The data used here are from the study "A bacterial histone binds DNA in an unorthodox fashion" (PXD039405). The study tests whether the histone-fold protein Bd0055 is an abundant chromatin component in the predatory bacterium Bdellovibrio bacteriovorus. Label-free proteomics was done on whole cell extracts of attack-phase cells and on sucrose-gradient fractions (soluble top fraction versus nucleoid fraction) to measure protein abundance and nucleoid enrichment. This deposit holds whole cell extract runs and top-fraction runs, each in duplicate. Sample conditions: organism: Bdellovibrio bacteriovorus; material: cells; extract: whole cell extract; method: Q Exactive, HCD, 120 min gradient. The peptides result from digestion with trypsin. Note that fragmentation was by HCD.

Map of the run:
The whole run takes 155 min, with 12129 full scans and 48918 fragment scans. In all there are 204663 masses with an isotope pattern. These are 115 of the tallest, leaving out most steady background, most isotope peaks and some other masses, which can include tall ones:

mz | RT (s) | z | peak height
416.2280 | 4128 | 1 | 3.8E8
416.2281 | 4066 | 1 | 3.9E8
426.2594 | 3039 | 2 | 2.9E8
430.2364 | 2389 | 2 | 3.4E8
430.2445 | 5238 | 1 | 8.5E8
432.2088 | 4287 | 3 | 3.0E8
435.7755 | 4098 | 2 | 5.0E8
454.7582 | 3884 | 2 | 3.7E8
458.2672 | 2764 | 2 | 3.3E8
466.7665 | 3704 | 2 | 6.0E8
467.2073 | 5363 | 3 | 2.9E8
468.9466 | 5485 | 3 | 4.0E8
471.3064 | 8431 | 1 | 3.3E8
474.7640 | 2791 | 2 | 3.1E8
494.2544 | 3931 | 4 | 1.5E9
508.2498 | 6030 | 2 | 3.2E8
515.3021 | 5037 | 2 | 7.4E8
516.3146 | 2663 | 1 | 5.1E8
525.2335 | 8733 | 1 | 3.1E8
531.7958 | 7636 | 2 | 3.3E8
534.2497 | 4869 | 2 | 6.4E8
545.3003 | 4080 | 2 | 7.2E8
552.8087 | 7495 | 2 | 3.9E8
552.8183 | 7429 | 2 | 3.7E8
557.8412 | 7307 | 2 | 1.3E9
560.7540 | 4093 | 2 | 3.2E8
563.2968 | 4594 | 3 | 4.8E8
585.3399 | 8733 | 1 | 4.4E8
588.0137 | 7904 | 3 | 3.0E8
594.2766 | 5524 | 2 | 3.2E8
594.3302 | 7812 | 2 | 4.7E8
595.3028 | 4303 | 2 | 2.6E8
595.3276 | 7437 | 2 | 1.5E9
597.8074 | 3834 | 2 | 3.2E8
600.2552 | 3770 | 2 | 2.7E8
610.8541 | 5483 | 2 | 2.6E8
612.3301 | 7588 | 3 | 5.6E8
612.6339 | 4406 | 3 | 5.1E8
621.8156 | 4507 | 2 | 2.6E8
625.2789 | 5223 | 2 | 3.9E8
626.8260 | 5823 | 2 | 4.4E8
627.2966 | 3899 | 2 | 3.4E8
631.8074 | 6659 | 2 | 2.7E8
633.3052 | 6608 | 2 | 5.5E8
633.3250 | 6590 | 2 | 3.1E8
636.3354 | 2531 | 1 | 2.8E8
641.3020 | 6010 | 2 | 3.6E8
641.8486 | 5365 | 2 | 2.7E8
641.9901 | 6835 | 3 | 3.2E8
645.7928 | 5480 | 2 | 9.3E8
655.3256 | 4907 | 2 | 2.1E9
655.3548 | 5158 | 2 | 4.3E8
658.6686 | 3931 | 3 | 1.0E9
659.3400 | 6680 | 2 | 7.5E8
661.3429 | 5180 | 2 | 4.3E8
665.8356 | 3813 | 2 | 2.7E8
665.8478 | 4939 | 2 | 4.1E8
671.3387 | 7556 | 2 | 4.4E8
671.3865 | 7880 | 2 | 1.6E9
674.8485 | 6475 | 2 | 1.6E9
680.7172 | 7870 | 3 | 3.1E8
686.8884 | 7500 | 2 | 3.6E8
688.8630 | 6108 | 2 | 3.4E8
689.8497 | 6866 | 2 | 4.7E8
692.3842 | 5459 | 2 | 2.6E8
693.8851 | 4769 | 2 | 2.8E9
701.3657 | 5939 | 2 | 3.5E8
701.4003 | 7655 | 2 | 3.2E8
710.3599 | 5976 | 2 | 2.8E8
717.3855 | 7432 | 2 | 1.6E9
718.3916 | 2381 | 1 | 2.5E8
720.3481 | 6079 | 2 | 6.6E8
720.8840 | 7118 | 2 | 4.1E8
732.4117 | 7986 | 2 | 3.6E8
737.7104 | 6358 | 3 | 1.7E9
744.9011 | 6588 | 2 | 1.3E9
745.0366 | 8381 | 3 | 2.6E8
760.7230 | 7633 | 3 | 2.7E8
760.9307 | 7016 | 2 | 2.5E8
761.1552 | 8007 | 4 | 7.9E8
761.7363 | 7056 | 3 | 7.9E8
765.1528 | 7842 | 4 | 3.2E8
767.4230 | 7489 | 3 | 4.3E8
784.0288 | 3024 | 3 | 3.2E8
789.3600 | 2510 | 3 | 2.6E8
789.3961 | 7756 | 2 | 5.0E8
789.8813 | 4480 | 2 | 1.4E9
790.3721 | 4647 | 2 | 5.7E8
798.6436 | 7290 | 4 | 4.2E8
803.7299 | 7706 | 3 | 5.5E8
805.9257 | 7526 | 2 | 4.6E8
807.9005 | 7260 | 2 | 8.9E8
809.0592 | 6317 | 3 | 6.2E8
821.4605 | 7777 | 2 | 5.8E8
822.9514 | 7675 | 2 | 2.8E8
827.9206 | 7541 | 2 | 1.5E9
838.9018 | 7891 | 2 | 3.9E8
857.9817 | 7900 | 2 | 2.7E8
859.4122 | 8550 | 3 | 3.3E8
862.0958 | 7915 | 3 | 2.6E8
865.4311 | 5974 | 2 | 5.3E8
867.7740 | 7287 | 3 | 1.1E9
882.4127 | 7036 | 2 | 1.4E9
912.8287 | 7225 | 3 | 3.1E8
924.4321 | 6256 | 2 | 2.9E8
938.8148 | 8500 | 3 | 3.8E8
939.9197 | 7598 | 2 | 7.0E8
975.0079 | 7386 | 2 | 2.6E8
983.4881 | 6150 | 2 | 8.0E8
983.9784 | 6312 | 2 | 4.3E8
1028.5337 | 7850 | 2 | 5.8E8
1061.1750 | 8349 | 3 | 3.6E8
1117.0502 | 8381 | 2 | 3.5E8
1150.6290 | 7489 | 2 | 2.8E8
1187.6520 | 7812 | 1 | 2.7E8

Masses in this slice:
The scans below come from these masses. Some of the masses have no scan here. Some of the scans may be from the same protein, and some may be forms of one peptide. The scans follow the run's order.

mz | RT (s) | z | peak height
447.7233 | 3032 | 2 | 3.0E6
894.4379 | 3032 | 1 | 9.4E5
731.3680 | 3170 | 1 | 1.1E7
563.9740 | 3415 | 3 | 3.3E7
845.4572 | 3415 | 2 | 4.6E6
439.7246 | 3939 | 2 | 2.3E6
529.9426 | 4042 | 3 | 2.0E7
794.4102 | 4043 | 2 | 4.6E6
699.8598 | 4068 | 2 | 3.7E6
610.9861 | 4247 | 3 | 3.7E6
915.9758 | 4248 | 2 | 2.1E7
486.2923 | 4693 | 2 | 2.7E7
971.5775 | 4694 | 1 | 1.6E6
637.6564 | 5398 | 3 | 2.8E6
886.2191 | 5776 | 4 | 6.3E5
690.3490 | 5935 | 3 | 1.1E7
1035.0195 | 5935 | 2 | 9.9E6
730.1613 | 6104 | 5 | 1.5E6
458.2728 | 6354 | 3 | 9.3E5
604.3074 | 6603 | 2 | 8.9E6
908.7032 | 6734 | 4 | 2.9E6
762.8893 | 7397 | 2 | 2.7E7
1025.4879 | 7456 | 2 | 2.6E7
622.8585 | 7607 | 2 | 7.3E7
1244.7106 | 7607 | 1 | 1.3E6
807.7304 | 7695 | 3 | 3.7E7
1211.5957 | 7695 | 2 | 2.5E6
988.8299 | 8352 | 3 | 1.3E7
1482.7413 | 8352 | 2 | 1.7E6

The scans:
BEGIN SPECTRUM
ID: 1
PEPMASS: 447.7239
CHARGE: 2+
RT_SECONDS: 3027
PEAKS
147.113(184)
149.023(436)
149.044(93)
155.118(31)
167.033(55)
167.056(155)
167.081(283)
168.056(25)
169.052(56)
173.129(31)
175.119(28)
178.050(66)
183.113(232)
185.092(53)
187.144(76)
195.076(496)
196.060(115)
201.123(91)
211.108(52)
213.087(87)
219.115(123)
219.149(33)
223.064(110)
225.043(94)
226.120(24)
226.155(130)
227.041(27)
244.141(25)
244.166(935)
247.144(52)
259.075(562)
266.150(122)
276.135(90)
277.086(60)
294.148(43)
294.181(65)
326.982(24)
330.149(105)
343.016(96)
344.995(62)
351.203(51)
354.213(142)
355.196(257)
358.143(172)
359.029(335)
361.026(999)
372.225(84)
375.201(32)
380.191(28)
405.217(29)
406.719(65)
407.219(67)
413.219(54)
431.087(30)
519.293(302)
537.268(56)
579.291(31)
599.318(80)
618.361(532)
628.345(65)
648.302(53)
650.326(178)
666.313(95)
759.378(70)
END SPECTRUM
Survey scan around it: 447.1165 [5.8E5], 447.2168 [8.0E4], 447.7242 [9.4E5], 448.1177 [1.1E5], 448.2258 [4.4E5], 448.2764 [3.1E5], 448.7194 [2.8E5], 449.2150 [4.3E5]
Best hit: EM(ox)VFQPK
Est. probability: 99%
Close rivals: -
Protein: Translation initiation factor IF-2 (infB, Q6MMS6)
Fragment assignments: 147.113: y1+ | 213.087: b2-CH4SO+ | 226.155: y2-H2O+ | 244.166: y2+ | 259.075: b2-H2O+ | 277.086: b2+ | 354.213: y3-H2O+ | 355.196: y3-NH3+ | 358.143: b3-H2O+ | 372.225: y3+ | 375.201: int VFQ | 519.293: y4+ | 618.361: y5+

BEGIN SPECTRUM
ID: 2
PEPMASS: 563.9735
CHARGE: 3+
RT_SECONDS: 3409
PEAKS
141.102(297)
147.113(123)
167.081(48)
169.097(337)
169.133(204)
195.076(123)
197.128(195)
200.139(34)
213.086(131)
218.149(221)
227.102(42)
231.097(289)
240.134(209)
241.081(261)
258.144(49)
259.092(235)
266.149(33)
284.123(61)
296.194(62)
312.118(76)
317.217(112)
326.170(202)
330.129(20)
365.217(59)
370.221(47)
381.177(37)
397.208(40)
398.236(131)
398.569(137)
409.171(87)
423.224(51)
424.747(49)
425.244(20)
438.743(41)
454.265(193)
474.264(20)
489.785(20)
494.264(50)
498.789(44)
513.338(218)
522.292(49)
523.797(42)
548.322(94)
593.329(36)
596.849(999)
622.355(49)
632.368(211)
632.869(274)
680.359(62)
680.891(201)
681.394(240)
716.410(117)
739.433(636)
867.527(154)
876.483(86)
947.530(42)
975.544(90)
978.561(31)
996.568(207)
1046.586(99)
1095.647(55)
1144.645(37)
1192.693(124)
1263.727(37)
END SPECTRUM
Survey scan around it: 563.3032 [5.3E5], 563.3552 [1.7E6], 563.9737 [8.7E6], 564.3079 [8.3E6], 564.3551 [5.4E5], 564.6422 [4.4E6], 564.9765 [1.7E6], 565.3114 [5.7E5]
Best hit: EEAPAPVEKPEPVVAK
Est. probability: 99%
Close rivals: -
Protein: Translation initiation factor IF-2 (infB, Q6MMS6)
Fragment assignments: 141.102: int AP-CO | 147.113: y1+ | 169.097: int AP | 169.133: int PV-CO | 197.128: int PV | 200.139: y2-H2O+ | 218.149: y2+ | 227.102: int PE | 231.097: a2+ | 240.134: int APA | 241.081: b2-H2O+ | 258.144: int EK | 259.092: b2+ | 266.149: int PAP | 296.194: int PVV | 312.118: b3-H2O+ | 317.217: y3+ | 326.170: int PVE | 330.129: b3+ | 365.217: int PAPV | 370.221: y7++ | 397.208: int APVE | 409.171: b4-H2O+ | 423.224: int PEPV | 454.265: y13+++ | 489.785: y9-H2O++ | 498.789: y9++ | 513.338: y5+ | 522.292: int PEPVV | 548.322: y10++ | 593.329: int PEPVVA | 596.849: y11++ | 622.355: int PAPVEK | 632.368: y12++ | 632.869: y12++ isotope | 680.359: int PVEKPE | 680.891: y13++ | 681.394: y13++ isotope | 716.410: y14++ | 739.433: y7+ | 867.527: y8+ | 978.561: y9-H2O+ | 996.568: y9+ | 1095.647: y10+ | 1192.693: y11+ | 1263.727: y12+

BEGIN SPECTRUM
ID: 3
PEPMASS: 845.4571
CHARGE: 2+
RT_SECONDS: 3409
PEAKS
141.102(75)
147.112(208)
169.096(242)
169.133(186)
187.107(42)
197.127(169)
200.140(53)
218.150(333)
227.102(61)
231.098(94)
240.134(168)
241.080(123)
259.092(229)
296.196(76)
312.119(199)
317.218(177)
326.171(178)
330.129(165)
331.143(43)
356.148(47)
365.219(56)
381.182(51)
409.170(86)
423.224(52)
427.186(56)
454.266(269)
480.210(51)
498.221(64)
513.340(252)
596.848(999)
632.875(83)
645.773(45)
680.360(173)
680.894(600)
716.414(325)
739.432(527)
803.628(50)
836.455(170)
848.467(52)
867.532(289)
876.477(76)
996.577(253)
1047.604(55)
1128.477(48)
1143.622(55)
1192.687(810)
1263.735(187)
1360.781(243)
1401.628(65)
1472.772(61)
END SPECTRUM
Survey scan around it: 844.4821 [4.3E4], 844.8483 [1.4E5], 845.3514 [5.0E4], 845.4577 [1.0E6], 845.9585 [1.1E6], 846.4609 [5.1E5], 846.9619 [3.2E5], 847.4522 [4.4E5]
Same neutral mass as scan 2, at another charge and at about the same time. Recurring here: that scan's y7+, y8+, y9+, y11+, y11++, y12+, y13++ and y14++.
Best hit: EEAPAPVEKPEPVVAK
Est. probability: 99%
Close rivals: -
Protein: Translation initiation factor IF-2 (infB, Q6MMS6)
Fragment assignments: 141.102: int AP-CO | 147.112: y1+ | 169.096: int AP | 169.133: int PV-CO | 197.127: int PV | 200.140: y2-H2O+ | 218.150: y2+ | 227.102: int PE | 231.098: a2+ | 240.134: int APA | 241.080: b2-H2O+ | 259.092: b2+ | 296.196: int PVV | 312.119: b3-H2O+ | 317.218: y3+ | 326.171: int PVE | 330.129: b3+ | 365.219: int PAPV | 409.170: b4-H2O+ | 423.224: int PEPV | 427.186: b4+ | 454.266: int PVEK | 480.210: b5-H2O+ | 498.221: b5+ | 513.340: y5+ | 596.848: y11++ | 680.360: int PVEKPE | 680.894: y13++ | 716.414: y14++ | 739.432: y7+ | 836.455: precursor-H2O++ | 867.532: y8+ | 996.577: y9+ | 1192.687: y11+ | 1263.735: y12+ | 1360.781: y13+ | 1472.772: b14+

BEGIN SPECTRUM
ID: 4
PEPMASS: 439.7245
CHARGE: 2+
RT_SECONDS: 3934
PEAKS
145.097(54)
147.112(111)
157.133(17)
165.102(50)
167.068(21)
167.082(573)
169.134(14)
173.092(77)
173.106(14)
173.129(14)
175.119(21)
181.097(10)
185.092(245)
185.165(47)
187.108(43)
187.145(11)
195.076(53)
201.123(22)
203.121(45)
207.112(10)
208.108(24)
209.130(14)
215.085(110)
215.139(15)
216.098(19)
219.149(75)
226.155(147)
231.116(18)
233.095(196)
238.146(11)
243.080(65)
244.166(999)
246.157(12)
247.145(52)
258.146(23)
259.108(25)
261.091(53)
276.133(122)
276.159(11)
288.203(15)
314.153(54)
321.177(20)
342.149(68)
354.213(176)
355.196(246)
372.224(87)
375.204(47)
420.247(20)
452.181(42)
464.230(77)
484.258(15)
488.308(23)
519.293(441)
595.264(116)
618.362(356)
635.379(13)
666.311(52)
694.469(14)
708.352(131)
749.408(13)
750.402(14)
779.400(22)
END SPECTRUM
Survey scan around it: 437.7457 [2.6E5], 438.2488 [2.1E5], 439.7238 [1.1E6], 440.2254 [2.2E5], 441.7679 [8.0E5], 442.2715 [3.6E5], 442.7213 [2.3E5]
Relative to scan 1, this peptide measures about 16.00 Da lighter. Recurring here: that scan's y1+, y2+, y3+, y4+ and y5+. Moved by the same mass: that scan's b2+ to 261.091.
Best hit: EMVFQPK
Est. probability: 99%
Close rivals: -
Protein: Translation initiation factor IF-2 (infB, Q6MMS6)
Fragment assignments: 147.112: y1+ | 203.121: int MV-CO | 219.149: int VF-CO | 226.155: y2-H2O+ | 231.116: int MV | 233.095: a2+ | 243.080: b2-H2O+ | 244.166: y2+ | 247.145: int VF | 261.091: b2+ | 276.133: int FQ | 342.149: b3-H2O+ | 354.213: y3-H2O+ | 355.196: y3-NH3+ | 372.224: y3+ | 375.204: y6++ | 519.293: y4+ | 618.362: y5+ | 749.408: y6+

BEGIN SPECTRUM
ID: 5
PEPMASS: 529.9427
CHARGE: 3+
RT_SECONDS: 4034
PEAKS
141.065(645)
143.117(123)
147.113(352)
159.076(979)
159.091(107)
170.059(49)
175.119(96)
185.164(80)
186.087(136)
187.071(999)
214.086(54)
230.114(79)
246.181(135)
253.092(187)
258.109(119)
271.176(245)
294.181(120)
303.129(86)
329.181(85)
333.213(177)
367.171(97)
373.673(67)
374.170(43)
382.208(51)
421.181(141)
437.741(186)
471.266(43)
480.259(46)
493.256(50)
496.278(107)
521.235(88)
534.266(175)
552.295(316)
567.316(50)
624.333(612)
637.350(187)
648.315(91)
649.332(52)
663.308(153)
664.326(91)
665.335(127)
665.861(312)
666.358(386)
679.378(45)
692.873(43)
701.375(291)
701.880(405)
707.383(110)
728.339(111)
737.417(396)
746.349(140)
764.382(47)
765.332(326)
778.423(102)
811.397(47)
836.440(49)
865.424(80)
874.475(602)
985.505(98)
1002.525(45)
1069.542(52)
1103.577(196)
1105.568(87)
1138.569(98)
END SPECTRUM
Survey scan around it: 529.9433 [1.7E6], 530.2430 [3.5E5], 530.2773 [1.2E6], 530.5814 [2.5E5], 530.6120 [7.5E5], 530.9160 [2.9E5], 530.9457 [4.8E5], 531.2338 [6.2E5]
Best hit: GEAGGITQHIGAYSVK
Est. probability: 99%
Close rivals: -
Protein: Translation initiation factor IF-2 (infB, Q6MMS6)
Fragment assignments: 147.113: y1+ | 159.076: a2+ | 186.087: int AGG | 187.071: b2+ | 230.114: a3+ | 246.181: y2+ | 258.109: b3+ | 329.181: int GGIT | 333.213: y3+ | 367.171: int TQH | 437.741: y8++ | 480.259: int ITQH | 493.256: y9-NH3++ | 496.278: y4+ | 552.295: y10++ | 567.316: y5+ | 624.333: y6+ | 637.350: y12++ | 663.308: b14-NH3++ | 665.861: y13++ | 666.358: y13++ isotope | 692.873: y14-NH3++ | 701.375: y14++ | 701.880: y14++ isotope | 737.417: y7+ | 874.475: y8+ | 985.505: y9-NH3+ | 1002.525: y9+ | 1103.577: y10+

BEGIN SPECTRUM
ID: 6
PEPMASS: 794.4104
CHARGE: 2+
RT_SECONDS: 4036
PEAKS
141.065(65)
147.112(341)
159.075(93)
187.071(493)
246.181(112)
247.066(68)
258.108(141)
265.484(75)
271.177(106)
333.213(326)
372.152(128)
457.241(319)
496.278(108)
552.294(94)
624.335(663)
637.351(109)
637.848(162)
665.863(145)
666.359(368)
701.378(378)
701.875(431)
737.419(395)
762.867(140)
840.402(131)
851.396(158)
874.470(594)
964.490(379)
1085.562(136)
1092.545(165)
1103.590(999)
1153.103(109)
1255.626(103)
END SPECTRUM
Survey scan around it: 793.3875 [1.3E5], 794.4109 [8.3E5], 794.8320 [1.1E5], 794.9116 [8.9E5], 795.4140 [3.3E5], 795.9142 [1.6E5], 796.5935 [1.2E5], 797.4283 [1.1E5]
Same neutral mass as scan 5, at another charge and at about the same time. Recurring here: that scan's y6+, y7+, y8+, y10+, y10++, y12++, y13++ and y14++.
Best hit: GEAGGITQHIGAYSVK
Est. probability: 99%
Close rivals: -
Protein: Translation initiation factor IF-2 (infB, Q6MMS6)
Fragment assignments: 147.112: y1+ | 159.075: a2+ | 187.071: b2+ | 246.181: y2+ | 258.108: b3+ | 333.213: y3+ | 372.152: b5+ | 496.278: y4+ | 552.294: y10++ | 624.335: y6+ | 637.351: y12++ | 637.848: y12++ isotope | 665.863: y13++ | 701.378: y14++ | 701.875: y14++ isotope | 737.419: y7+ | 851.396: b9+ | 874.470: y8+ | 964.490: b10+ | 1085.562: y10-H2O+ | 1092.545: b12+ | 1103.590: y10+ | 1255.626: b13+

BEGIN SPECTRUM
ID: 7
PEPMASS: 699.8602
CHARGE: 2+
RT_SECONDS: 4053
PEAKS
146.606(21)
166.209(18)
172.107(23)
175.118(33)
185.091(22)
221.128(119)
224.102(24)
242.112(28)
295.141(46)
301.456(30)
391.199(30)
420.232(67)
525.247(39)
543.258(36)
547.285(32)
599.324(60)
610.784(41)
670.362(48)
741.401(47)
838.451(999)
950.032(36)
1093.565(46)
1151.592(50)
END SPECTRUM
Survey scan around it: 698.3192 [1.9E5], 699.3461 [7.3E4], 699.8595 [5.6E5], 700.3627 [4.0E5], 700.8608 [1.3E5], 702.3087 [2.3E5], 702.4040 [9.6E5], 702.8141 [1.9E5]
Best hit: TFGPSAPAAGPAAAGR
Est. probability: 90%
Close rivals: -
Protein: Translation initiation factor IF-2 (infB, Q6MMS6)
Fragment assignments: 175.118: y1+ | 185.091: int PS | 221.128: a2+ | 224.102: int GPS-H2O | 242.112: int GPS | 543.258: b6-H2O+ | 547.285: y13++ | 599.324: y7+ | 670.362: y8+ | 741.401: y9+ | 838.451: y10+ | 1093.565: y13+

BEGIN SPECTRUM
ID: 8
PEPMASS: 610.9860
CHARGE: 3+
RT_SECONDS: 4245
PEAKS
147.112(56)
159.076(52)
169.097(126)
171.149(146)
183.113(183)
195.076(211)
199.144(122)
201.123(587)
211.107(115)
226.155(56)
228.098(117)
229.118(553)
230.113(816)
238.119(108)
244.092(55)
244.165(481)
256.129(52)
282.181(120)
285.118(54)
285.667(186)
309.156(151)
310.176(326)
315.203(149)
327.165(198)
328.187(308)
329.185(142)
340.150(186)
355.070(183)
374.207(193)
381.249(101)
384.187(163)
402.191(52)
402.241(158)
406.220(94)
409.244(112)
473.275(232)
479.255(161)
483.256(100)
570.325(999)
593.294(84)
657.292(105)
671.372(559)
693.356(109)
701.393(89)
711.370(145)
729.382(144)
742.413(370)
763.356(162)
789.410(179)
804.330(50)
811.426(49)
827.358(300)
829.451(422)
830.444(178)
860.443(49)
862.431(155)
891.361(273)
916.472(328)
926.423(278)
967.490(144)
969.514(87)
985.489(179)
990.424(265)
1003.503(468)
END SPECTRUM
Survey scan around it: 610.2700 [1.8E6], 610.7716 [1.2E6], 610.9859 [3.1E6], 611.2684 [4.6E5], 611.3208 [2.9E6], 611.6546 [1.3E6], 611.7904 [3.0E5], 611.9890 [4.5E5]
Best hit: EVVVGTSGVSSSATPASAPK
Est. probability: 99%
Close rivals: -
Protein: Translation initiation factor IF-2 (infB, Q6MMS6)
Fragment assignments: 147.112: y1+ | 159.076: int GT | 169.097: int PA | 171.149: int VV-CO | 199.144: int VV | 201.123: a2+ | 211.107: b2-H2O+ | 226.155: y2-H2O+ | 229.118: b2+ | 238.119: int PAS-H2O | 244.165: y2+ | 256.129: int PAS | 285.667: y6++ | 310.176: b3-H2O+ | 315.203: y3+ | 327.165: int PASA | 328.187: b3+ | 402.241: y4+ | 406.220: y9-H2O++ | 409.244: b4-H2O+ | 473.275: y5+ | 570.325: y6+ | 671.372: y7+ | 711.370: b8-H2O+ | 729.382: b8+ | 742.413: y8+ | 811.426: y9-H2O+ | 829.451: y9+ | 916.472: y10+ | 985.489: y11-H2O+ | 1003.503: y11+
Likely also present: TQVSM(ox)FDM(ox)TK/2 at m/z 610.27, with 230.113: b2+ | 329.185: b3+ | 657.292: y5+ | 804.330: y6+ | 891.361: y7+ | 990.424: y8+

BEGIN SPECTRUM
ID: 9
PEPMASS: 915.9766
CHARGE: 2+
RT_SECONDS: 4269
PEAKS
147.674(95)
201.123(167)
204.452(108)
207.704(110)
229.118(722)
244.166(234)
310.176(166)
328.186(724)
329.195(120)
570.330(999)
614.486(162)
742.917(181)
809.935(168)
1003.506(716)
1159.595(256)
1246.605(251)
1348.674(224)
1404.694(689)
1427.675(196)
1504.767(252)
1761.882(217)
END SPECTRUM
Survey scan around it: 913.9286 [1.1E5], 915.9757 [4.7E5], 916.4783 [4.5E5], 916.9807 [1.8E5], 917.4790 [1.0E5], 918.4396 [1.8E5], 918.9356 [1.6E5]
Same neutral mass as scan 8, at another charge and at about the same time. The peaks in common include scan 8's b2+, b3+, y2+, y6+ and y11+.
Best hit: EVVVGTSGVSSSATPASAPK
Est. probability: 60%
Close rivals: EVVVGTSGVASSSTPASAPK - 30%
Another sequence also explains some of the peaks.
Protein: Translation initiation factor IF-2 (infB, Q6MMS6), if the peptide is right
Fragment assignments for the leading candidate: 201.123: a2+ | 229.118: b2+ | 244.166: y2+ | 310.176: b3-H2O+ | 328.186: b3+ | 570.330: y6+ | 1003.506: y11+ | 1159.595: y13+ | 1404.694: y16+

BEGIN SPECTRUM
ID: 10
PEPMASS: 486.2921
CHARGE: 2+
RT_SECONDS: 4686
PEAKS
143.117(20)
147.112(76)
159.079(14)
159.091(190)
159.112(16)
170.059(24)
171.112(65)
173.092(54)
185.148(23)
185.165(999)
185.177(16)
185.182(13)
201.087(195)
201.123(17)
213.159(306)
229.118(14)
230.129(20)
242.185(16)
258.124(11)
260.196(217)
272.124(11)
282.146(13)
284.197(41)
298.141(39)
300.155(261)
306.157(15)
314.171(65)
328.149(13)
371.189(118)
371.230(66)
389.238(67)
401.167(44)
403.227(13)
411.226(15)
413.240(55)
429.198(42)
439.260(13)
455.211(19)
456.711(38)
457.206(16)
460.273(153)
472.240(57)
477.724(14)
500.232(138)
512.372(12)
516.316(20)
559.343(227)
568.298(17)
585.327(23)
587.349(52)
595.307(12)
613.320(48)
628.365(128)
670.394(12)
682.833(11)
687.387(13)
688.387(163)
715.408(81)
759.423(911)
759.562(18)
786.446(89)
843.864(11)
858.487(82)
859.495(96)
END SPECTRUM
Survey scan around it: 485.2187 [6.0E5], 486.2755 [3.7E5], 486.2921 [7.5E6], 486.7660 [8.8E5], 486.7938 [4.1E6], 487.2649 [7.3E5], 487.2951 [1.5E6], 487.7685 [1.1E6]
Best hit: LVAEVAELK
Est. probability: 99%
Close rivals: -
Protein: Translation initiation factor IF-2 (infB, Q6MMS6)
Fragment assignments: 143.117: int VA-CO | 147.112: y1+ | 171.112: int VA | 173.092: int AE-CO | 185.165: a2+ | 201.087: int AE | 201.123: int EV-CO | 213.159: b2+ | 229.118: int EV | 242.185: y2-H2O+ | 260.196: y2+ | 282.146: int VAE-H2O | 284.197: b3+ | 300.155: int VAE | 314.171: int AEL | 371.189: int AEVA | 371.230: y3-H2O+ | 389.238: y3+ | 413.240: b4+ | 429.198: int EVAE | 460.273: y4+ | 559.343: y5+ | 688.387: y6+ | 759.423: y7+ | 858.487: y8+

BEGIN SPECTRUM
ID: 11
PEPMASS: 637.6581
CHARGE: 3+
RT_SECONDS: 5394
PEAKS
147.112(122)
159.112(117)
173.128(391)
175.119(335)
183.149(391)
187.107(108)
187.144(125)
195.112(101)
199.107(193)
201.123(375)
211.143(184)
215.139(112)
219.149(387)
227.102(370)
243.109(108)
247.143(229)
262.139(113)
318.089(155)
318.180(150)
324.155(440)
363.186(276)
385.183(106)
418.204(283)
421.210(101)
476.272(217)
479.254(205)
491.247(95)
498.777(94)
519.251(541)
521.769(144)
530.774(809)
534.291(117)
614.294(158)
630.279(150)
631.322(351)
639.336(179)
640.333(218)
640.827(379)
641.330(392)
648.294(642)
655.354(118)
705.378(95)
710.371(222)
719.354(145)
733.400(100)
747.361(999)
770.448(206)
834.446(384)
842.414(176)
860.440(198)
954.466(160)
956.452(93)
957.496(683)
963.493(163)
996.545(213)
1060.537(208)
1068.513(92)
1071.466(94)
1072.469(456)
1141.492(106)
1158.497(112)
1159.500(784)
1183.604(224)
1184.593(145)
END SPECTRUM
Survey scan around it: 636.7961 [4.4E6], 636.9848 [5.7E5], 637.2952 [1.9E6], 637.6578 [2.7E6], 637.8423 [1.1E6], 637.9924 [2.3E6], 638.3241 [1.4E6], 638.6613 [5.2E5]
Best hit: FVAANQPPEPIVETGADR
Est. probability: 99%
Close rivals: -
Protein: Translation initiation factor IF-2 (infB, Q6MMS6)
Fragment assignments: 175.119: y1+ | 219.149: a2+ | 247.143: b2+ | 318.180: b3+ | 324.155: int PPE | 385.183: int AANQ | 418.204: y4+ | 421.210: int PPEP | 479.254: y9++ | 519.251: y5+ | 534.291: int PPEPI | 614.294: b6-NH3+ | 630.279: y6-H2O+ | 631.322: b6+ | 640.827: y12++ | 641.330: y12++ isotope | 648.294: y6+ | 747.361: y7+ | 860.440: y8+ | 954.466: b9+ | 957.496: y9+ | 1183.604: y11+

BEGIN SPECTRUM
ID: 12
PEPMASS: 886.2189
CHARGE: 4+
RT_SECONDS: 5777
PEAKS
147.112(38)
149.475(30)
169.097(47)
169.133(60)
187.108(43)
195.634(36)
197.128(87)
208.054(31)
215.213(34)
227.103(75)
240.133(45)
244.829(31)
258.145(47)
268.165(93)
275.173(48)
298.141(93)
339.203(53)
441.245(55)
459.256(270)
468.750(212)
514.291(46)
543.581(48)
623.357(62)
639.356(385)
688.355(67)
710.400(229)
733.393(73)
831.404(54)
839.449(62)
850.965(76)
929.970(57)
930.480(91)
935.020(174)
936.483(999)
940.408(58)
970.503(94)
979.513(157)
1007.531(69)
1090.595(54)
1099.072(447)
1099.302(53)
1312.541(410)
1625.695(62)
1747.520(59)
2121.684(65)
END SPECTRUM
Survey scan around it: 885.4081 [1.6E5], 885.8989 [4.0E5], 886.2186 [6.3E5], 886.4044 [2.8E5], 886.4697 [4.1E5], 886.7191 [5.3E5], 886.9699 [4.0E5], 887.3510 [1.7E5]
Best hit: EEAPAPVEK(cm)PEPVVAKEVPAAPVAAAPEAPAPQAR
Est. probability: 20%
Close rivals: EEAPAPVEKPEPVVAK(cm)EVPAAPVAAAPEAPAPQAR - 15%; something else - 65%
Localization is not certain.
Protein: Translation initiation factor IF-2 (infB, Q6MMS6), if the peptide is right
Fragment assignments for the leading candidate: 169.097: int AP | 169.133: int PV-CO | 197.128: int PV | 227.103: int PE | 240.133: int APA | 258.145: int KE | 268.165: int APV | 298.141: int EAP | 339.203: int VPAA | 468.750: y9++ | 639.356: y6+ | 710.400: y7+ | 839.449: y8+ | 929.970: b17++ | 930.480: b17++ isotope | 936.483: y9+ | 970.503: b18-H2O++ | 979.513: b18++ | 1007.531: y10+ | 1099.072: b21++

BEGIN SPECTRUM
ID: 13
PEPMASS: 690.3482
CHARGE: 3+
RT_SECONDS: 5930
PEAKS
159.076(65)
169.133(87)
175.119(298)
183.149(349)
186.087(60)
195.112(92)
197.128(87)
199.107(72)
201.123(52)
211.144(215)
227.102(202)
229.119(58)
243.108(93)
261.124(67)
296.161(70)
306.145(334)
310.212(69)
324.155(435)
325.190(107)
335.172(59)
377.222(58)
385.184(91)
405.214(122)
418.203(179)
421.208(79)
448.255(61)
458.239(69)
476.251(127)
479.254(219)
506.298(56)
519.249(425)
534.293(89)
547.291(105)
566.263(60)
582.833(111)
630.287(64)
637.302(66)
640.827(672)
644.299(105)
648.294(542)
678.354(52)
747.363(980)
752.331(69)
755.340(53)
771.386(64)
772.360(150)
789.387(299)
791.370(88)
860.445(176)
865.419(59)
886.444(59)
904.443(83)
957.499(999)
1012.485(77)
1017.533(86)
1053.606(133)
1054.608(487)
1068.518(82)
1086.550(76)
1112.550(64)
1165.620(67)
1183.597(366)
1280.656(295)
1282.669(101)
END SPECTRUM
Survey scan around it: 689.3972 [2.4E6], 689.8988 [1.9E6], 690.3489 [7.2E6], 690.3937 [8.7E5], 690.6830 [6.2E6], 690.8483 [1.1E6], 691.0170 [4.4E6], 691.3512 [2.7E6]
Against scan 11, the neutral mass is about 158.07 Da heavier. Recurring here: that scan's y5+, y6+, y7+, y8+, y9+, y9++, y11+ and y12++. Shifted by that mass: scan 11's b2+ to 405.214 (b4+ here), b3+ to 476.251 (b5+ here), b6+ to 789.387 (b8+ here).
Best hit: TGFVAANQPPEPIVETGADR
Est. probability: 99%
Close rivals: -
Protein: Translation initiation factor IF-2 (infB, Q6MMS6)
Fragment assignments: 159.076: b2+ | 175.119: y1+ | 183.149: int PI-CO | 186.087: int AN | 195.112: int PP | 199.107: int PE-CO | 201.123: int VE-CO | 211.144: int PI | 227.102: int PE | 229.119: int VE | 243.108: int NQ | 306.145: b3+ | 310.212: int PIV | 324.155: int PPE | 385.184: int AANQ | 405.214: b4+ | 418.203: y4+ | 421.208: int PPEP | 448.255: a5+ | 458.239: b5-H2O+ | 476.251: b5+ | 479.254: y9++ | 519.249: y5+ | 534.293: int PPEPI | 547.291: b6+ | 630.287: y6-H2O+ | 640.827: y12++ | 644.299: b7-NH3+ | 648.294: y6+ | 747.363: y7+ | 771.386: b8-H2O+ | 772.360: b8-NH3+ | 789.387: b8+ | 860.445: y8+ | 886.444: b9+ | 957.499: y9+ | 1086.550: y10+ | 1183.597: y11+ | 1280.656: y12+

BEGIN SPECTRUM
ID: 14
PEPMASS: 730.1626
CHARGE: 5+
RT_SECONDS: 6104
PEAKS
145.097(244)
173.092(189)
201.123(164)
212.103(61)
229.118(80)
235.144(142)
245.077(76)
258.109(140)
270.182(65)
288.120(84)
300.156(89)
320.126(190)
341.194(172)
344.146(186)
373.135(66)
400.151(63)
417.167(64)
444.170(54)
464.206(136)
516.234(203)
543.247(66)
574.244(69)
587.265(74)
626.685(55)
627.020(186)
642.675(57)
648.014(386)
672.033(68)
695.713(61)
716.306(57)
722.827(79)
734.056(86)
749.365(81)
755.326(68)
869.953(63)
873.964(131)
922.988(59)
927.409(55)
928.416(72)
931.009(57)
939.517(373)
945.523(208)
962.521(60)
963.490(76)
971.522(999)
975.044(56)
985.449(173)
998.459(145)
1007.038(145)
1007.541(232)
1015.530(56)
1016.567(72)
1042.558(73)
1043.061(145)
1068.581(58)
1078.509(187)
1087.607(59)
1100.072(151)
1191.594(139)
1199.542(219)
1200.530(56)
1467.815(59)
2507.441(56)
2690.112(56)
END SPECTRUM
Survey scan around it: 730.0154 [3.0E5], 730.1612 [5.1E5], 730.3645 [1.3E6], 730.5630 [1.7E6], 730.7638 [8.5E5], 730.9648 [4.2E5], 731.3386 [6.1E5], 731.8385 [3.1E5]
Best hit: TADEVAEQTAFGDLDAAPVTRPPVVTVM(ox)GHVDHGK
Est. probability: 90%
Close rivals: -
Protein: Translation initiation factor IF-2 (infB, Q6MMS6)
Fragment assignments: 145.097: a2+ | 173.092: b2+ | 201.123: int VT | 229.118: int EV | 245.077: int DE | 258.109: int EQ | 288.120: b3+ | 300.156: int EVA | 320.126: int FGD | 341.194: y3+ | 344.146: int DEV | 417.167: b4+ | 516.234: b5+ | 587.265: b6+ | 648.014: y18+++ | 716.306: b7+ | 749.365: y7+ | 922.988: y17++ | 927.409: b9-H2O+ | 939.517: y18-CH4SO++ | 962.521: y18-H2O++ | 971.522: y18++ | 975.044: y19-CH4SO++ | 1007.038: y19++ | 1007.541: y19++ isotope | 1042.558: y20++ | 1043.061: y20++ isotope | 1078.509: y10-H2O+ | 1100.072: y21++

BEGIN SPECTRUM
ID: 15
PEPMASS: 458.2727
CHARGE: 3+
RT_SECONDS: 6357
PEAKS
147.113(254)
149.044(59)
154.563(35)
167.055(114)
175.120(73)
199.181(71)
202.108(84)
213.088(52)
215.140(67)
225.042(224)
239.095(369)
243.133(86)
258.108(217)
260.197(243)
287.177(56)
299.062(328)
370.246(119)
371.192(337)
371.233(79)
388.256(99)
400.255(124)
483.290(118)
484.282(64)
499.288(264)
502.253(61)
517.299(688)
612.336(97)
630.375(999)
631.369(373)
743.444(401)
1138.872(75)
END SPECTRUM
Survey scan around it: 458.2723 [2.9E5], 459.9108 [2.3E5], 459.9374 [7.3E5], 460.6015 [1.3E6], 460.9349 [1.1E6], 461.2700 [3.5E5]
Best hit: KTGITELLEQIK
Est. probability: 99%
Close rivals: -
Protein: Translation initiation factor IF-2 (infB, Q6MMS6)
Fragment assignments: 147.113: y1+ | 215.140: int IT | 243.133: int EL | 258.108: int EQ | 260.197: y2+ | 370.246: y3-H2O+ | 371.192: int LEQ | 371.233: y3-NH3+ | 388.256: y3+ | 400.255: b4+ | 483.290: b5-H2O+ | 484.282: b5-NH3+ | 499.288: y4-H2O+ | 517.299: y4+ | 612.336: b6-H2O+

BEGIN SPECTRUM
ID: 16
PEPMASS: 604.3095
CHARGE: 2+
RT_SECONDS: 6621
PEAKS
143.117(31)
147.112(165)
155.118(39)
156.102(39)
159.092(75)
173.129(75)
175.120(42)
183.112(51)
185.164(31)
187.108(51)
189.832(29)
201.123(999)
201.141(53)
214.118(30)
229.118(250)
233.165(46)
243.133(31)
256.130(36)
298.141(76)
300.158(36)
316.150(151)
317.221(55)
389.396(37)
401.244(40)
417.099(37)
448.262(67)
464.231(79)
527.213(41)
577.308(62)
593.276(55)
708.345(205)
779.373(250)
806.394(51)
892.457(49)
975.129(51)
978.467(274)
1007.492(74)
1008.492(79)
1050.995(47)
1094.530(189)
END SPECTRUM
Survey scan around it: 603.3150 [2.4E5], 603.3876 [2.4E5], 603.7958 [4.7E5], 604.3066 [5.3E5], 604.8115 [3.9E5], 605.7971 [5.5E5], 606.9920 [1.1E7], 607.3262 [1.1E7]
Best hit: LSDLAMEMGLK
Est. probability: 99%
Close rivals: -
Protein: Translation initiation factor IF-2 (infB, Q6MMS6)
Fragment assignments: 147.112: y1+ | 173.129: a2+ | 183.112: b2-H2O+ | 201.123: b2+ | 229.118: int DL | 298.141: b3-H2O+ | 300.158: int DLA | 316.150: b3+ | 317.221: y3+ | 448.262: y4+ | 577.308: y5+ | 708.345: y6+ | 779.373: y7+ | 892.457: y8+ | 1007.492: y9+ | 1008.492: y9+ isotope | 1094.530: y10+

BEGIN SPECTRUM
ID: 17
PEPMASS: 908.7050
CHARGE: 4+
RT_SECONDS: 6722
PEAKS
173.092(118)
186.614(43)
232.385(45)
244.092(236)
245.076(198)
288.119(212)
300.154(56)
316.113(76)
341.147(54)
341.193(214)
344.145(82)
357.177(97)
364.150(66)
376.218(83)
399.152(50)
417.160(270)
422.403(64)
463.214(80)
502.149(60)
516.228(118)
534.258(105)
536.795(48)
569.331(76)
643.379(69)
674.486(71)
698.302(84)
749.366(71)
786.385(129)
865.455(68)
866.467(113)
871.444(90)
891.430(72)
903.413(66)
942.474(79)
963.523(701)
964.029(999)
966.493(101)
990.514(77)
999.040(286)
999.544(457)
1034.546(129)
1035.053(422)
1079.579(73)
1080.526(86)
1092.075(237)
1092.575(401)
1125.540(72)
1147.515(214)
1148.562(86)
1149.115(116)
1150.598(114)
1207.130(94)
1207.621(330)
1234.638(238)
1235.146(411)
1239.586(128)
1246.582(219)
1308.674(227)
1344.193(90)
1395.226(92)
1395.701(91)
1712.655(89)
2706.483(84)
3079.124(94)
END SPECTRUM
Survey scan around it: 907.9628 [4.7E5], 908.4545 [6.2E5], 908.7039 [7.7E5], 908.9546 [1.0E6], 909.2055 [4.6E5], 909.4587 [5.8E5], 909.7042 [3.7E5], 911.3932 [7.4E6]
Best hit: TADEVAEQTAFGDLDAAPVTRPPVVTVMGHVDHGK via the M+1 peak
Est. probability: 90%
Close rivals: -
Protein: Translation initiation factor IF-2 (infB, Q6MMS6)
Fragment assignments: 173.092: b2+ | 288.119: b3+ | 300.154: int EVA | 316.113: int ADE | 341.193: y3+ | 344.145: int DEV | 399.152: b4-H2O+ | 417.160: b4+ | 516.228: b5+ | 698.302: b7-H2O+ | 749.366: y7+ | 865.455: y16++ | 963.523: y18++ | 964.029: y18++ isotope | 990.514: y19-NH3++ | 999.040: y19++ | 999.544: y19++ isotope | 1034.546: y20++ | 1035.053: y20++ isotope | 1080.526: y10+ | 1092.075: y21++ | 1092.575: y21++ isotope | 1234.638: y24++ | 1235.146: y24++ isotope

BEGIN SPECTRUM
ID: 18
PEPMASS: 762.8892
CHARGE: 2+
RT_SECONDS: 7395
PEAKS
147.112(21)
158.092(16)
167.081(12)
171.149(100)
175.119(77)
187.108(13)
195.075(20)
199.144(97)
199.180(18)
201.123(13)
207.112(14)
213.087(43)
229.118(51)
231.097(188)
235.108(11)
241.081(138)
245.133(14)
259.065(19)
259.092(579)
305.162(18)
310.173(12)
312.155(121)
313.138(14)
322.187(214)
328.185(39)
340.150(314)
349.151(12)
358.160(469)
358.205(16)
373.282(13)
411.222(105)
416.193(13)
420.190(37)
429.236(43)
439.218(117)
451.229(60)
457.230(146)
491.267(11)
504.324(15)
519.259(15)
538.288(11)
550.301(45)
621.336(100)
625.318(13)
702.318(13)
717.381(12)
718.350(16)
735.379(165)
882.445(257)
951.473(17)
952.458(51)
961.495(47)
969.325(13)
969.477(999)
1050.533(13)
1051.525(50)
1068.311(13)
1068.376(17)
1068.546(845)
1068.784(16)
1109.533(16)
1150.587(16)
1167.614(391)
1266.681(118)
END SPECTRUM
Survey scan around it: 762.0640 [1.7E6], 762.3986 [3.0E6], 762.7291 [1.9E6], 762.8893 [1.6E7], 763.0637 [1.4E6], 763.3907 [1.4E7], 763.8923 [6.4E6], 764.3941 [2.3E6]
Best hit: EEVVVSFNAVEFR
Est. probability: 99%
Close rivals: -
Protein: Translation initiation factor IF-2 (infB, Q6MMS6)
Fragment assignments: 158.092: y1-NH3+ | 171.149: int VV-CO | 175.119: y1+ | 187.108: int VS | 199.144: int VV | 201.123: int EV-CO | 207.112: int SF-CO | 229.118: int EV | 231.097: a2+ | 235.108: int SF | 241.081: b2-H2O+ | 259.092: b2+ | 305.162: y2-NH3+ | 310.173: int EVV-H2O | 322.187: y2+ | 328.185: int EVV | 340.150: b3-H2O+ | 349.151: int SFN | 358.160: b3+ | 420.190: int SFNA | 429.236: a4+ | 439.218: b4-H2O+ | 451.229: y3+ | 457.230: b4+ | 538.288: b5-H2O+ | 550.301: y4+ | 621.336: y5+ | 625.318: b6-H2O+ | 718.350: y6-NH3+ | 735.379: y6+ | 882.445: y7+ | 951.473: y8-H2O+ | 952.458: y8-NH3+ | 969.477: y8+ | 1050.533: y9-H2O+ | 1051.525: y9-NH3+ | 1068.546: y9+ | 1150.587: y10-NH3+ | 1167.614: y10+ | 1266.681: y11+

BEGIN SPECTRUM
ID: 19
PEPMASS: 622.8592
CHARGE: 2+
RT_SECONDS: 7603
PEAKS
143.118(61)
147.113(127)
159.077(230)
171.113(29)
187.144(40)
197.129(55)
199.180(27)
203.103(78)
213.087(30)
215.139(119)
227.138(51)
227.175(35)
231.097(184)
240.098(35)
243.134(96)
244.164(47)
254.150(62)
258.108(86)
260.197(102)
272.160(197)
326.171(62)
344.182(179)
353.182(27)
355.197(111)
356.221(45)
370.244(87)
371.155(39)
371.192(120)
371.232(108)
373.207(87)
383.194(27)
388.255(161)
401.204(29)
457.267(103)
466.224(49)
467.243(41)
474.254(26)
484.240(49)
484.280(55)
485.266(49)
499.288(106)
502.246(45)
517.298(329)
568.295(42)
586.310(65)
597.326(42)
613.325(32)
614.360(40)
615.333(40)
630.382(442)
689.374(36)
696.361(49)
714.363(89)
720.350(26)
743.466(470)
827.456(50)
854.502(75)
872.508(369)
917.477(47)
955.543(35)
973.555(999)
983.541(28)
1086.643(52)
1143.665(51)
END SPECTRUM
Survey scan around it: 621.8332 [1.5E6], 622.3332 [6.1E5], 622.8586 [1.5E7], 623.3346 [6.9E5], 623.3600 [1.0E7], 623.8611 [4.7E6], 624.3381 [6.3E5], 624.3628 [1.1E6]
Relative to scan 15, the neutral mass is about 128.09 Da lighter. The peaks in common include that scan's y1+, y2+, y3+ and y4+. Moved by the same mass: that scan's b4+ to 272.160 (b3+ here).
Best hit: TGITELLEQIK
Est. probability: 99%
Close rivals: -
Protein: Translation initiation factor IF-2 (infB, Q6MMS6)
Fragment assignments: 143.118: int GI-CO | 147.113: y1+ | 159.077: b2+ | 171.113: int GI | 187.144: int IT-CO | 197.129: int IT-H2O | 199.180: int LL-CO | 203.103: int TE-CO | 213.087: int TE-H2O | 215.139: int IT | 227.175: int LL | 231.097: int TE | 240.098: int EQ-H2O | 243.134: int EL | 244.164: a3+ | 254.150: b3-H2O+ | 258.108: int EQ | 260.197: y2+ | 272.160: b3+ | 326.171: int ITE-H2O | 344.182: int ITE | 353.182: int LEQ-H2O | 355.197: b4-H2O+ | 356.221: int ELL | 370.244: y3-H2O+ | 371.192: int LEQ | 371.232: y3-NH3+ | 373.207: b4+ | 388.255: y3+ | 401.204: int GITE | 457.267: int ITEL | 474.254: a5+ | 484.240: b5-H2O+ | 499.288: y4-H2O+ | 502.246: b5+ | 517.298: y4+ | 597.326: b6-H2O+ | 615.333: b6+ | 630.382: y5+ | 743.466: y6+ | 854.502: y7-H2O+ | 872.508: y7+ | 955.543: y8-H2O+ | 973.555: y8+ | 1086.643: y9+ | 1143.665: y10+

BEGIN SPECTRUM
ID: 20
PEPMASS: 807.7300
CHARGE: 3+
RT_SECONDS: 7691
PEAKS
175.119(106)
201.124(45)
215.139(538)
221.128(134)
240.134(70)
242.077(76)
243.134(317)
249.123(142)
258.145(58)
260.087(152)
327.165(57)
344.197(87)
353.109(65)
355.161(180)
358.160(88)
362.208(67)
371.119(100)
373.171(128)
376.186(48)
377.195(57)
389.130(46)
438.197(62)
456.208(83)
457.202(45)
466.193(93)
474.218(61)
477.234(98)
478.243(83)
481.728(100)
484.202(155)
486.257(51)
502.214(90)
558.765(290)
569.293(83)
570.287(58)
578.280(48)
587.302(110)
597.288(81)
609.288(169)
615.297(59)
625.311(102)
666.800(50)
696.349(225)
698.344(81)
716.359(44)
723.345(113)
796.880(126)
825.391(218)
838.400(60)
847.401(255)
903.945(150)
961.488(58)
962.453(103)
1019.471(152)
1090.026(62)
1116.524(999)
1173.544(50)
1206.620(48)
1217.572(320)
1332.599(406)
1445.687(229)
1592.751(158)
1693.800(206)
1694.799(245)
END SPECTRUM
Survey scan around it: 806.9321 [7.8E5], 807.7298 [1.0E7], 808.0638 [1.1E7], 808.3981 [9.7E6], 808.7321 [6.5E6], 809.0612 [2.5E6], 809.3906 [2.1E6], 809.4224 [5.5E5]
Best hit: IEDGSLITFLDTPGHEAFTAMR
Est. probability: 50%
Close rivals: LEDGSLITFLDTPGHEAFTAMR - 50%
The I/L forms fit the peaks equally well.
Protein: Translation initiation factor IF-2 (infB, Q6MMS6)
Fragment assignments for the leading candidate: 175.119: y1+ | 201.124: int SL | 215.139: a2+ | 221.128: int TF-CO | 240.134: int GSL-H2O | 242.077: int DGS-H2O | 243.134: b2+ | 249.123: int TF | 258.145: int GSL | 260.087: int DGS | 344.197: int ITF-H2O | 358.160: b3+ | 362.208: int ITF | 373.171: int DGSL | 376.186: int FLD | 377.195: y3+ | 389.130: int EDGS | 474.218: a5+ | 477.234: int TFLD | 478.243: y4+ | 481.728: y8++ | 484.202: b5-H2O+ | 502.214: b5+ | 558.765: y10++ | 587.302: a6+ | 597.288: b6-H2O+ | 609.288: y11++ | 615.297: b6+ | 625.311: y5+ | 666.800: y12++ | 696.349: y6+ | 723.345: y13++ | 796.880: y14++ | 825.391: y7+ | 838.400: y15-H2O++ | 847.401: y15++ | 903.945: y16++ | 962.453: y8+ | 1019.471: y9+ | 1090.026: y20++ | 1116.524: y10+ | 1217.572: y11+ | 1332.599: y12+ | 1445.687: y13+ | 1592.751: y14+ | 1693.800: y15+ | 1694.799: y15+ isotope

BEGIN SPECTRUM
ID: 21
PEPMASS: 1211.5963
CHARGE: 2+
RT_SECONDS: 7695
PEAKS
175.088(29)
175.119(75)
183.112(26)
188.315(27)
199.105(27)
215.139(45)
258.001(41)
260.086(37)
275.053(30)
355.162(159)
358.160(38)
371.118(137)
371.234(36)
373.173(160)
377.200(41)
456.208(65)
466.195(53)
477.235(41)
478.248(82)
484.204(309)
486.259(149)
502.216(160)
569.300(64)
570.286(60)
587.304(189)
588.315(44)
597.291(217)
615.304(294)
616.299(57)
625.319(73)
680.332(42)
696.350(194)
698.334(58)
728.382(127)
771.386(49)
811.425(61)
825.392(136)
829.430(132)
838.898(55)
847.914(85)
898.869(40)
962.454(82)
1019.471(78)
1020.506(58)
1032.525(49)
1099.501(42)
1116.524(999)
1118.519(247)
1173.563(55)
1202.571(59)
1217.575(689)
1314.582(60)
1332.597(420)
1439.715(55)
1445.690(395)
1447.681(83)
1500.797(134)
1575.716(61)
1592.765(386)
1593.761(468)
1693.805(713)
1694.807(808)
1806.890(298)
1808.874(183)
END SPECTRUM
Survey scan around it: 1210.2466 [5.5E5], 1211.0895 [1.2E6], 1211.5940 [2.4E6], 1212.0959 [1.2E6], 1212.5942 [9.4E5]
Best hit: IEDGSLITFLDTPGHEAFTAMR via the M+1 peak
Est. probability: 85%
Close rivals: LEDGSLITFLDTPGHEAFTAMR via the M+1 peak - 15%
The I/L forms fit the peaks equally well.
Protein: Translation initiation factor IF-2 (infB, Q6MMS6)
Fragment assignments for the leading candidate: 175.119: y1+ | 215.139: a2+ | 260.086: int DGS | 358.160: b3+ | 373.173: int DGSL | 377.200: y3+ | 477.235: int TFLD | 478.248: y4+ | 484.204: b5-H2O+ | 502.216: b5+ | 587.304: a6+ | 597.291: b6-H2O+ | 615.304: b6+ | 625.319: y5+ | 696.350: y6+ | 728.382: b7+ | 811.425: b8-H2O+ | 825.392: y7+ | 829.430: b8+ | 838.898: y15-NH3++ | 962.454: y8+ | 1019.471: y9+ | 1032.525: y19++ | 1099.501: y10-NH3+ | 1116.524: y10+ | 1202.571: precursor-NH3++ | 1217.575: y11+ | 1314.582: y12-H2O+ | 1332.597: y12+ | 1445.690: y13+ | 1575.716: y14-NH3+ | 1592.765: y14+ | 1593.761: y14+ isotope | 1693.805: y15+ | 1694.807: y15+ isotope | 1806.890: y16+

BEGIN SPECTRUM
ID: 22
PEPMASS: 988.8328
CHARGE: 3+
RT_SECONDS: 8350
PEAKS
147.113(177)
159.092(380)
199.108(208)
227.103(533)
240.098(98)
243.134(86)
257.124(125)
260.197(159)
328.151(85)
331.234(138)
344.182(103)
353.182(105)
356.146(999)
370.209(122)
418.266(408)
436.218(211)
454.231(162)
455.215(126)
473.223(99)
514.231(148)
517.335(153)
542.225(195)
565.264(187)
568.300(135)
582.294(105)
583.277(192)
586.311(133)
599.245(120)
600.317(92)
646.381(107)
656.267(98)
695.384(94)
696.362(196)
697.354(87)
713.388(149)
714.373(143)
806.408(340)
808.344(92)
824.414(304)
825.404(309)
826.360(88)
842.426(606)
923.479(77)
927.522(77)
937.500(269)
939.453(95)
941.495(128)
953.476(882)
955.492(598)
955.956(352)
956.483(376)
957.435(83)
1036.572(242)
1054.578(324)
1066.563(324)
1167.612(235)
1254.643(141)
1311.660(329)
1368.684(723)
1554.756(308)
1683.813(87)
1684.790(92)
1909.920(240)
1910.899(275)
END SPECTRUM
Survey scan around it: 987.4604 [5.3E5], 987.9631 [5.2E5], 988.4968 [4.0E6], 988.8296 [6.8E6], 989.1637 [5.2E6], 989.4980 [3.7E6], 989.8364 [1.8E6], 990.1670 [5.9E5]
Best hit: QQLTELEIVPEEWGGSTIFC(cam)EVSALK via the M+1 peak
Est. probability: 99%
Close rivals: -
Protein: Translation initiation factor IF-2 (infB, Q6MMS6)
Fragment assignments: 147.113: y1+ | 159.092: immonium W | 199.108: int PE-CO | 227.103: int PE | 240.098: b2-NH3+ | 243.134: int EL | 257.124: b2+ | 260.197: y2+ | 331.234: y3+ | 344.182: int LTE | 353.182: b3-NH3+ | 356.146: int PEE | 370.209: b3+ | 418.266: y4+ | 454.231: b4-NH3+ | 455.215: int VPEE | 473.223: int TELE | 517.335: y5+ | 542.225: int PEEW | 582.294: b5-H2O+ | 583.277: b5-NH3+ | 599.245: int PEEWG | 646.381: y6+ | 656.267: int PEEWGG | 696.362: b6-NH3+ | 713.388: b6+ | 806.408: y7+ | 824.414: b7-H2O+ | 825.404: b7-NH3+ | 842.426: b7+ | 937.500: b8-H2O+ | 953.476: y8+ | 1036.572: b9-H2O+ | 1054.578: b9+ | 1066.563: y9+ | 1167.612: y10+ | 1254.643: y11+ | 1311.660: y12+ | 1368.684: y13+ | 1554.756: y14+ | 1683.813: y15+ | 1909.920: y17+

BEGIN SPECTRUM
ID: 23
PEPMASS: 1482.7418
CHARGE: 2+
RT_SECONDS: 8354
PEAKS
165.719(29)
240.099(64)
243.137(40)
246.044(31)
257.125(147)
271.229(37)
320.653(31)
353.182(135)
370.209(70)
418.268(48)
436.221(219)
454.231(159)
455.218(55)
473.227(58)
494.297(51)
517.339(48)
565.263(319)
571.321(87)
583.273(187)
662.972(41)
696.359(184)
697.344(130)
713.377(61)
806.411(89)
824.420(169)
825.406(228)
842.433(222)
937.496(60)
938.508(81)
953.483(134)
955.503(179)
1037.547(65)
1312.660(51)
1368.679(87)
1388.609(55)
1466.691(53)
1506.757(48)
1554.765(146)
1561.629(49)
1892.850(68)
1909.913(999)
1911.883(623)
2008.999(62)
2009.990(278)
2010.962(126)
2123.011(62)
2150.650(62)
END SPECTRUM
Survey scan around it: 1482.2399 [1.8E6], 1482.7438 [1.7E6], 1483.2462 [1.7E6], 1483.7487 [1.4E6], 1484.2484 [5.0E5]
Best hit: QQLTELEIVPEEWGGSTIFC(cam)EVSALK via the M+1 peak
Est. probability: 90%
Close rivals: -
Protein: Translation initiation factor IF-2 (infB, Q6MMS6)
Fragment assignments: 240.099: b2-NH3+ | 243.137: int EL | 257.125: b2+ | 353.182: b3-NH3+ | 370.209: b3+ | 418.268: y4+ | 454.231: b4-NH3+ | 455.218: int VPEE | 473.227: int TELE | 517.339: y5+ | 583.273: b5-NH3+ | 696.359: b6-NH3+ | 713.377: b6+ | 806.411: y7+ | 824.420: b7-H2O+ | 825.406: b7-NH3+ | 842.433: b7+ | 937.496: b8-H2O+ | 953.483: y8+ | 955.503: b8+ | 1037.547: b9-NH3+ | 1368.679: y13+ | 1554.765: y14+ | 1892.850: y17-NH3+ | 1909.913: y17+ | 2008.999: y18+ | 2009.990: y18+ isotope | 2010.962: b18+

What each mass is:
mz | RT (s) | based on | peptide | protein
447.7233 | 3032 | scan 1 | EM(ox)VFQPK | infB
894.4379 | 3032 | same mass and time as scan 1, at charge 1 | EM(ox)VFQPK | infB
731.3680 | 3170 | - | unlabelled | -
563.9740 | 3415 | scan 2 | EEAPAPVEKPEPVVAK | infB
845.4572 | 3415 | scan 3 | EEAPAPVEKPEPVVAK | infB
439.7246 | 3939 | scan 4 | EMVFQPK | infB
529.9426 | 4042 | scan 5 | GEAGGITQHIGAYSVK | infB
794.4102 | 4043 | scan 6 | GEAGGITQHIGAYSVK | infB
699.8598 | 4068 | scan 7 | TFGPSAPAAGPAAAGR | infB
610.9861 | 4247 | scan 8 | EVVVGTSGVSSSATPASAPK | infB
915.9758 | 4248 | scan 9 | EVVVGTSGVSSSATPASAPK (uncertain) | infB, if the peptide is right
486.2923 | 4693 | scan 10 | LVAEVAELK | infB
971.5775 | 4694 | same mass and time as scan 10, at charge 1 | LVAEVAELK | infB
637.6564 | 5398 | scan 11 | FVAANQPPEPIVETGADR | infB
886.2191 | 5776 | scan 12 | EEAPAPVEK(cm)PEPVVAKEVPAAPVAAAPEAPAPQAR (only a guess) | infB, if the peptide is right
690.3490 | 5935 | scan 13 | TGFVAANQPPEPIVETGADR | infB
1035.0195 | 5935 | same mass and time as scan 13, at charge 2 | TGFVAANQPPEPIVETGADR | infB
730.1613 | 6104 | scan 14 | TADEVAEQTAFGDLDAAPVTRPPVVTVM(ox)GHVDHGK | infB
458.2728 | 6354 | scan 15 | KTGITELLEQIK | infB
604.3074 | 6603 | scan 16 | LSDLAMEMGLK | infB
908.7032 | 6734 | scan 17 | TADEVAEQTAFGDLDAAPVTRPPVVTVMGHVDHGK via the M+1 peak | infB
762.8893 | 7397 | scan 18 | EEVVVSFNAVEFR | infB
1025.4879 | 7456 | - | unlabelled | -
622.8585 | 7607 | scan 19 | TGITELLEQIK | infB
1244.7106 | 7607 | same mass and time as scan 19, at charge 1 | TGITELLEQIK | infB
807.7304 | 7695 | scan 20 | IEDGSLITFLDTPGHEAFTAMR (I or L uncertain) | infB
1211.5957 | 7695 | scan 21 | IEDGSLITFLDTPGHEAFTAMR via the M+1 peak | infB
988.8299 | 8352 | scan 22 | QQLTELEIVPEEWGGSTIFC(cam)EVSALK via the M+1 peak | infB
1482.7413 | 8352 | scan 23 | QQLTELEIVPEEWGGSTIFC(cam)EVSALK via the M+1 peak | infB

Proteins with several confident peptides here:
- Scans 1, 2, 3, 4, 5, 6, 7, 8, 10, 11, 13, 14, 15, 16, 17, 18, 19, 20, 21, 22 and 23: 15 peptides of Translation initiation factor IF-2 (infB, Q6MMS6). These scans cover residues 170-185, 207-226, 292-311, 322-337, 343-355, 358-364, 397-407, 450-484, 499-536 and 593-639 of its 975 residues. Scans 9 and 12 may belong here too.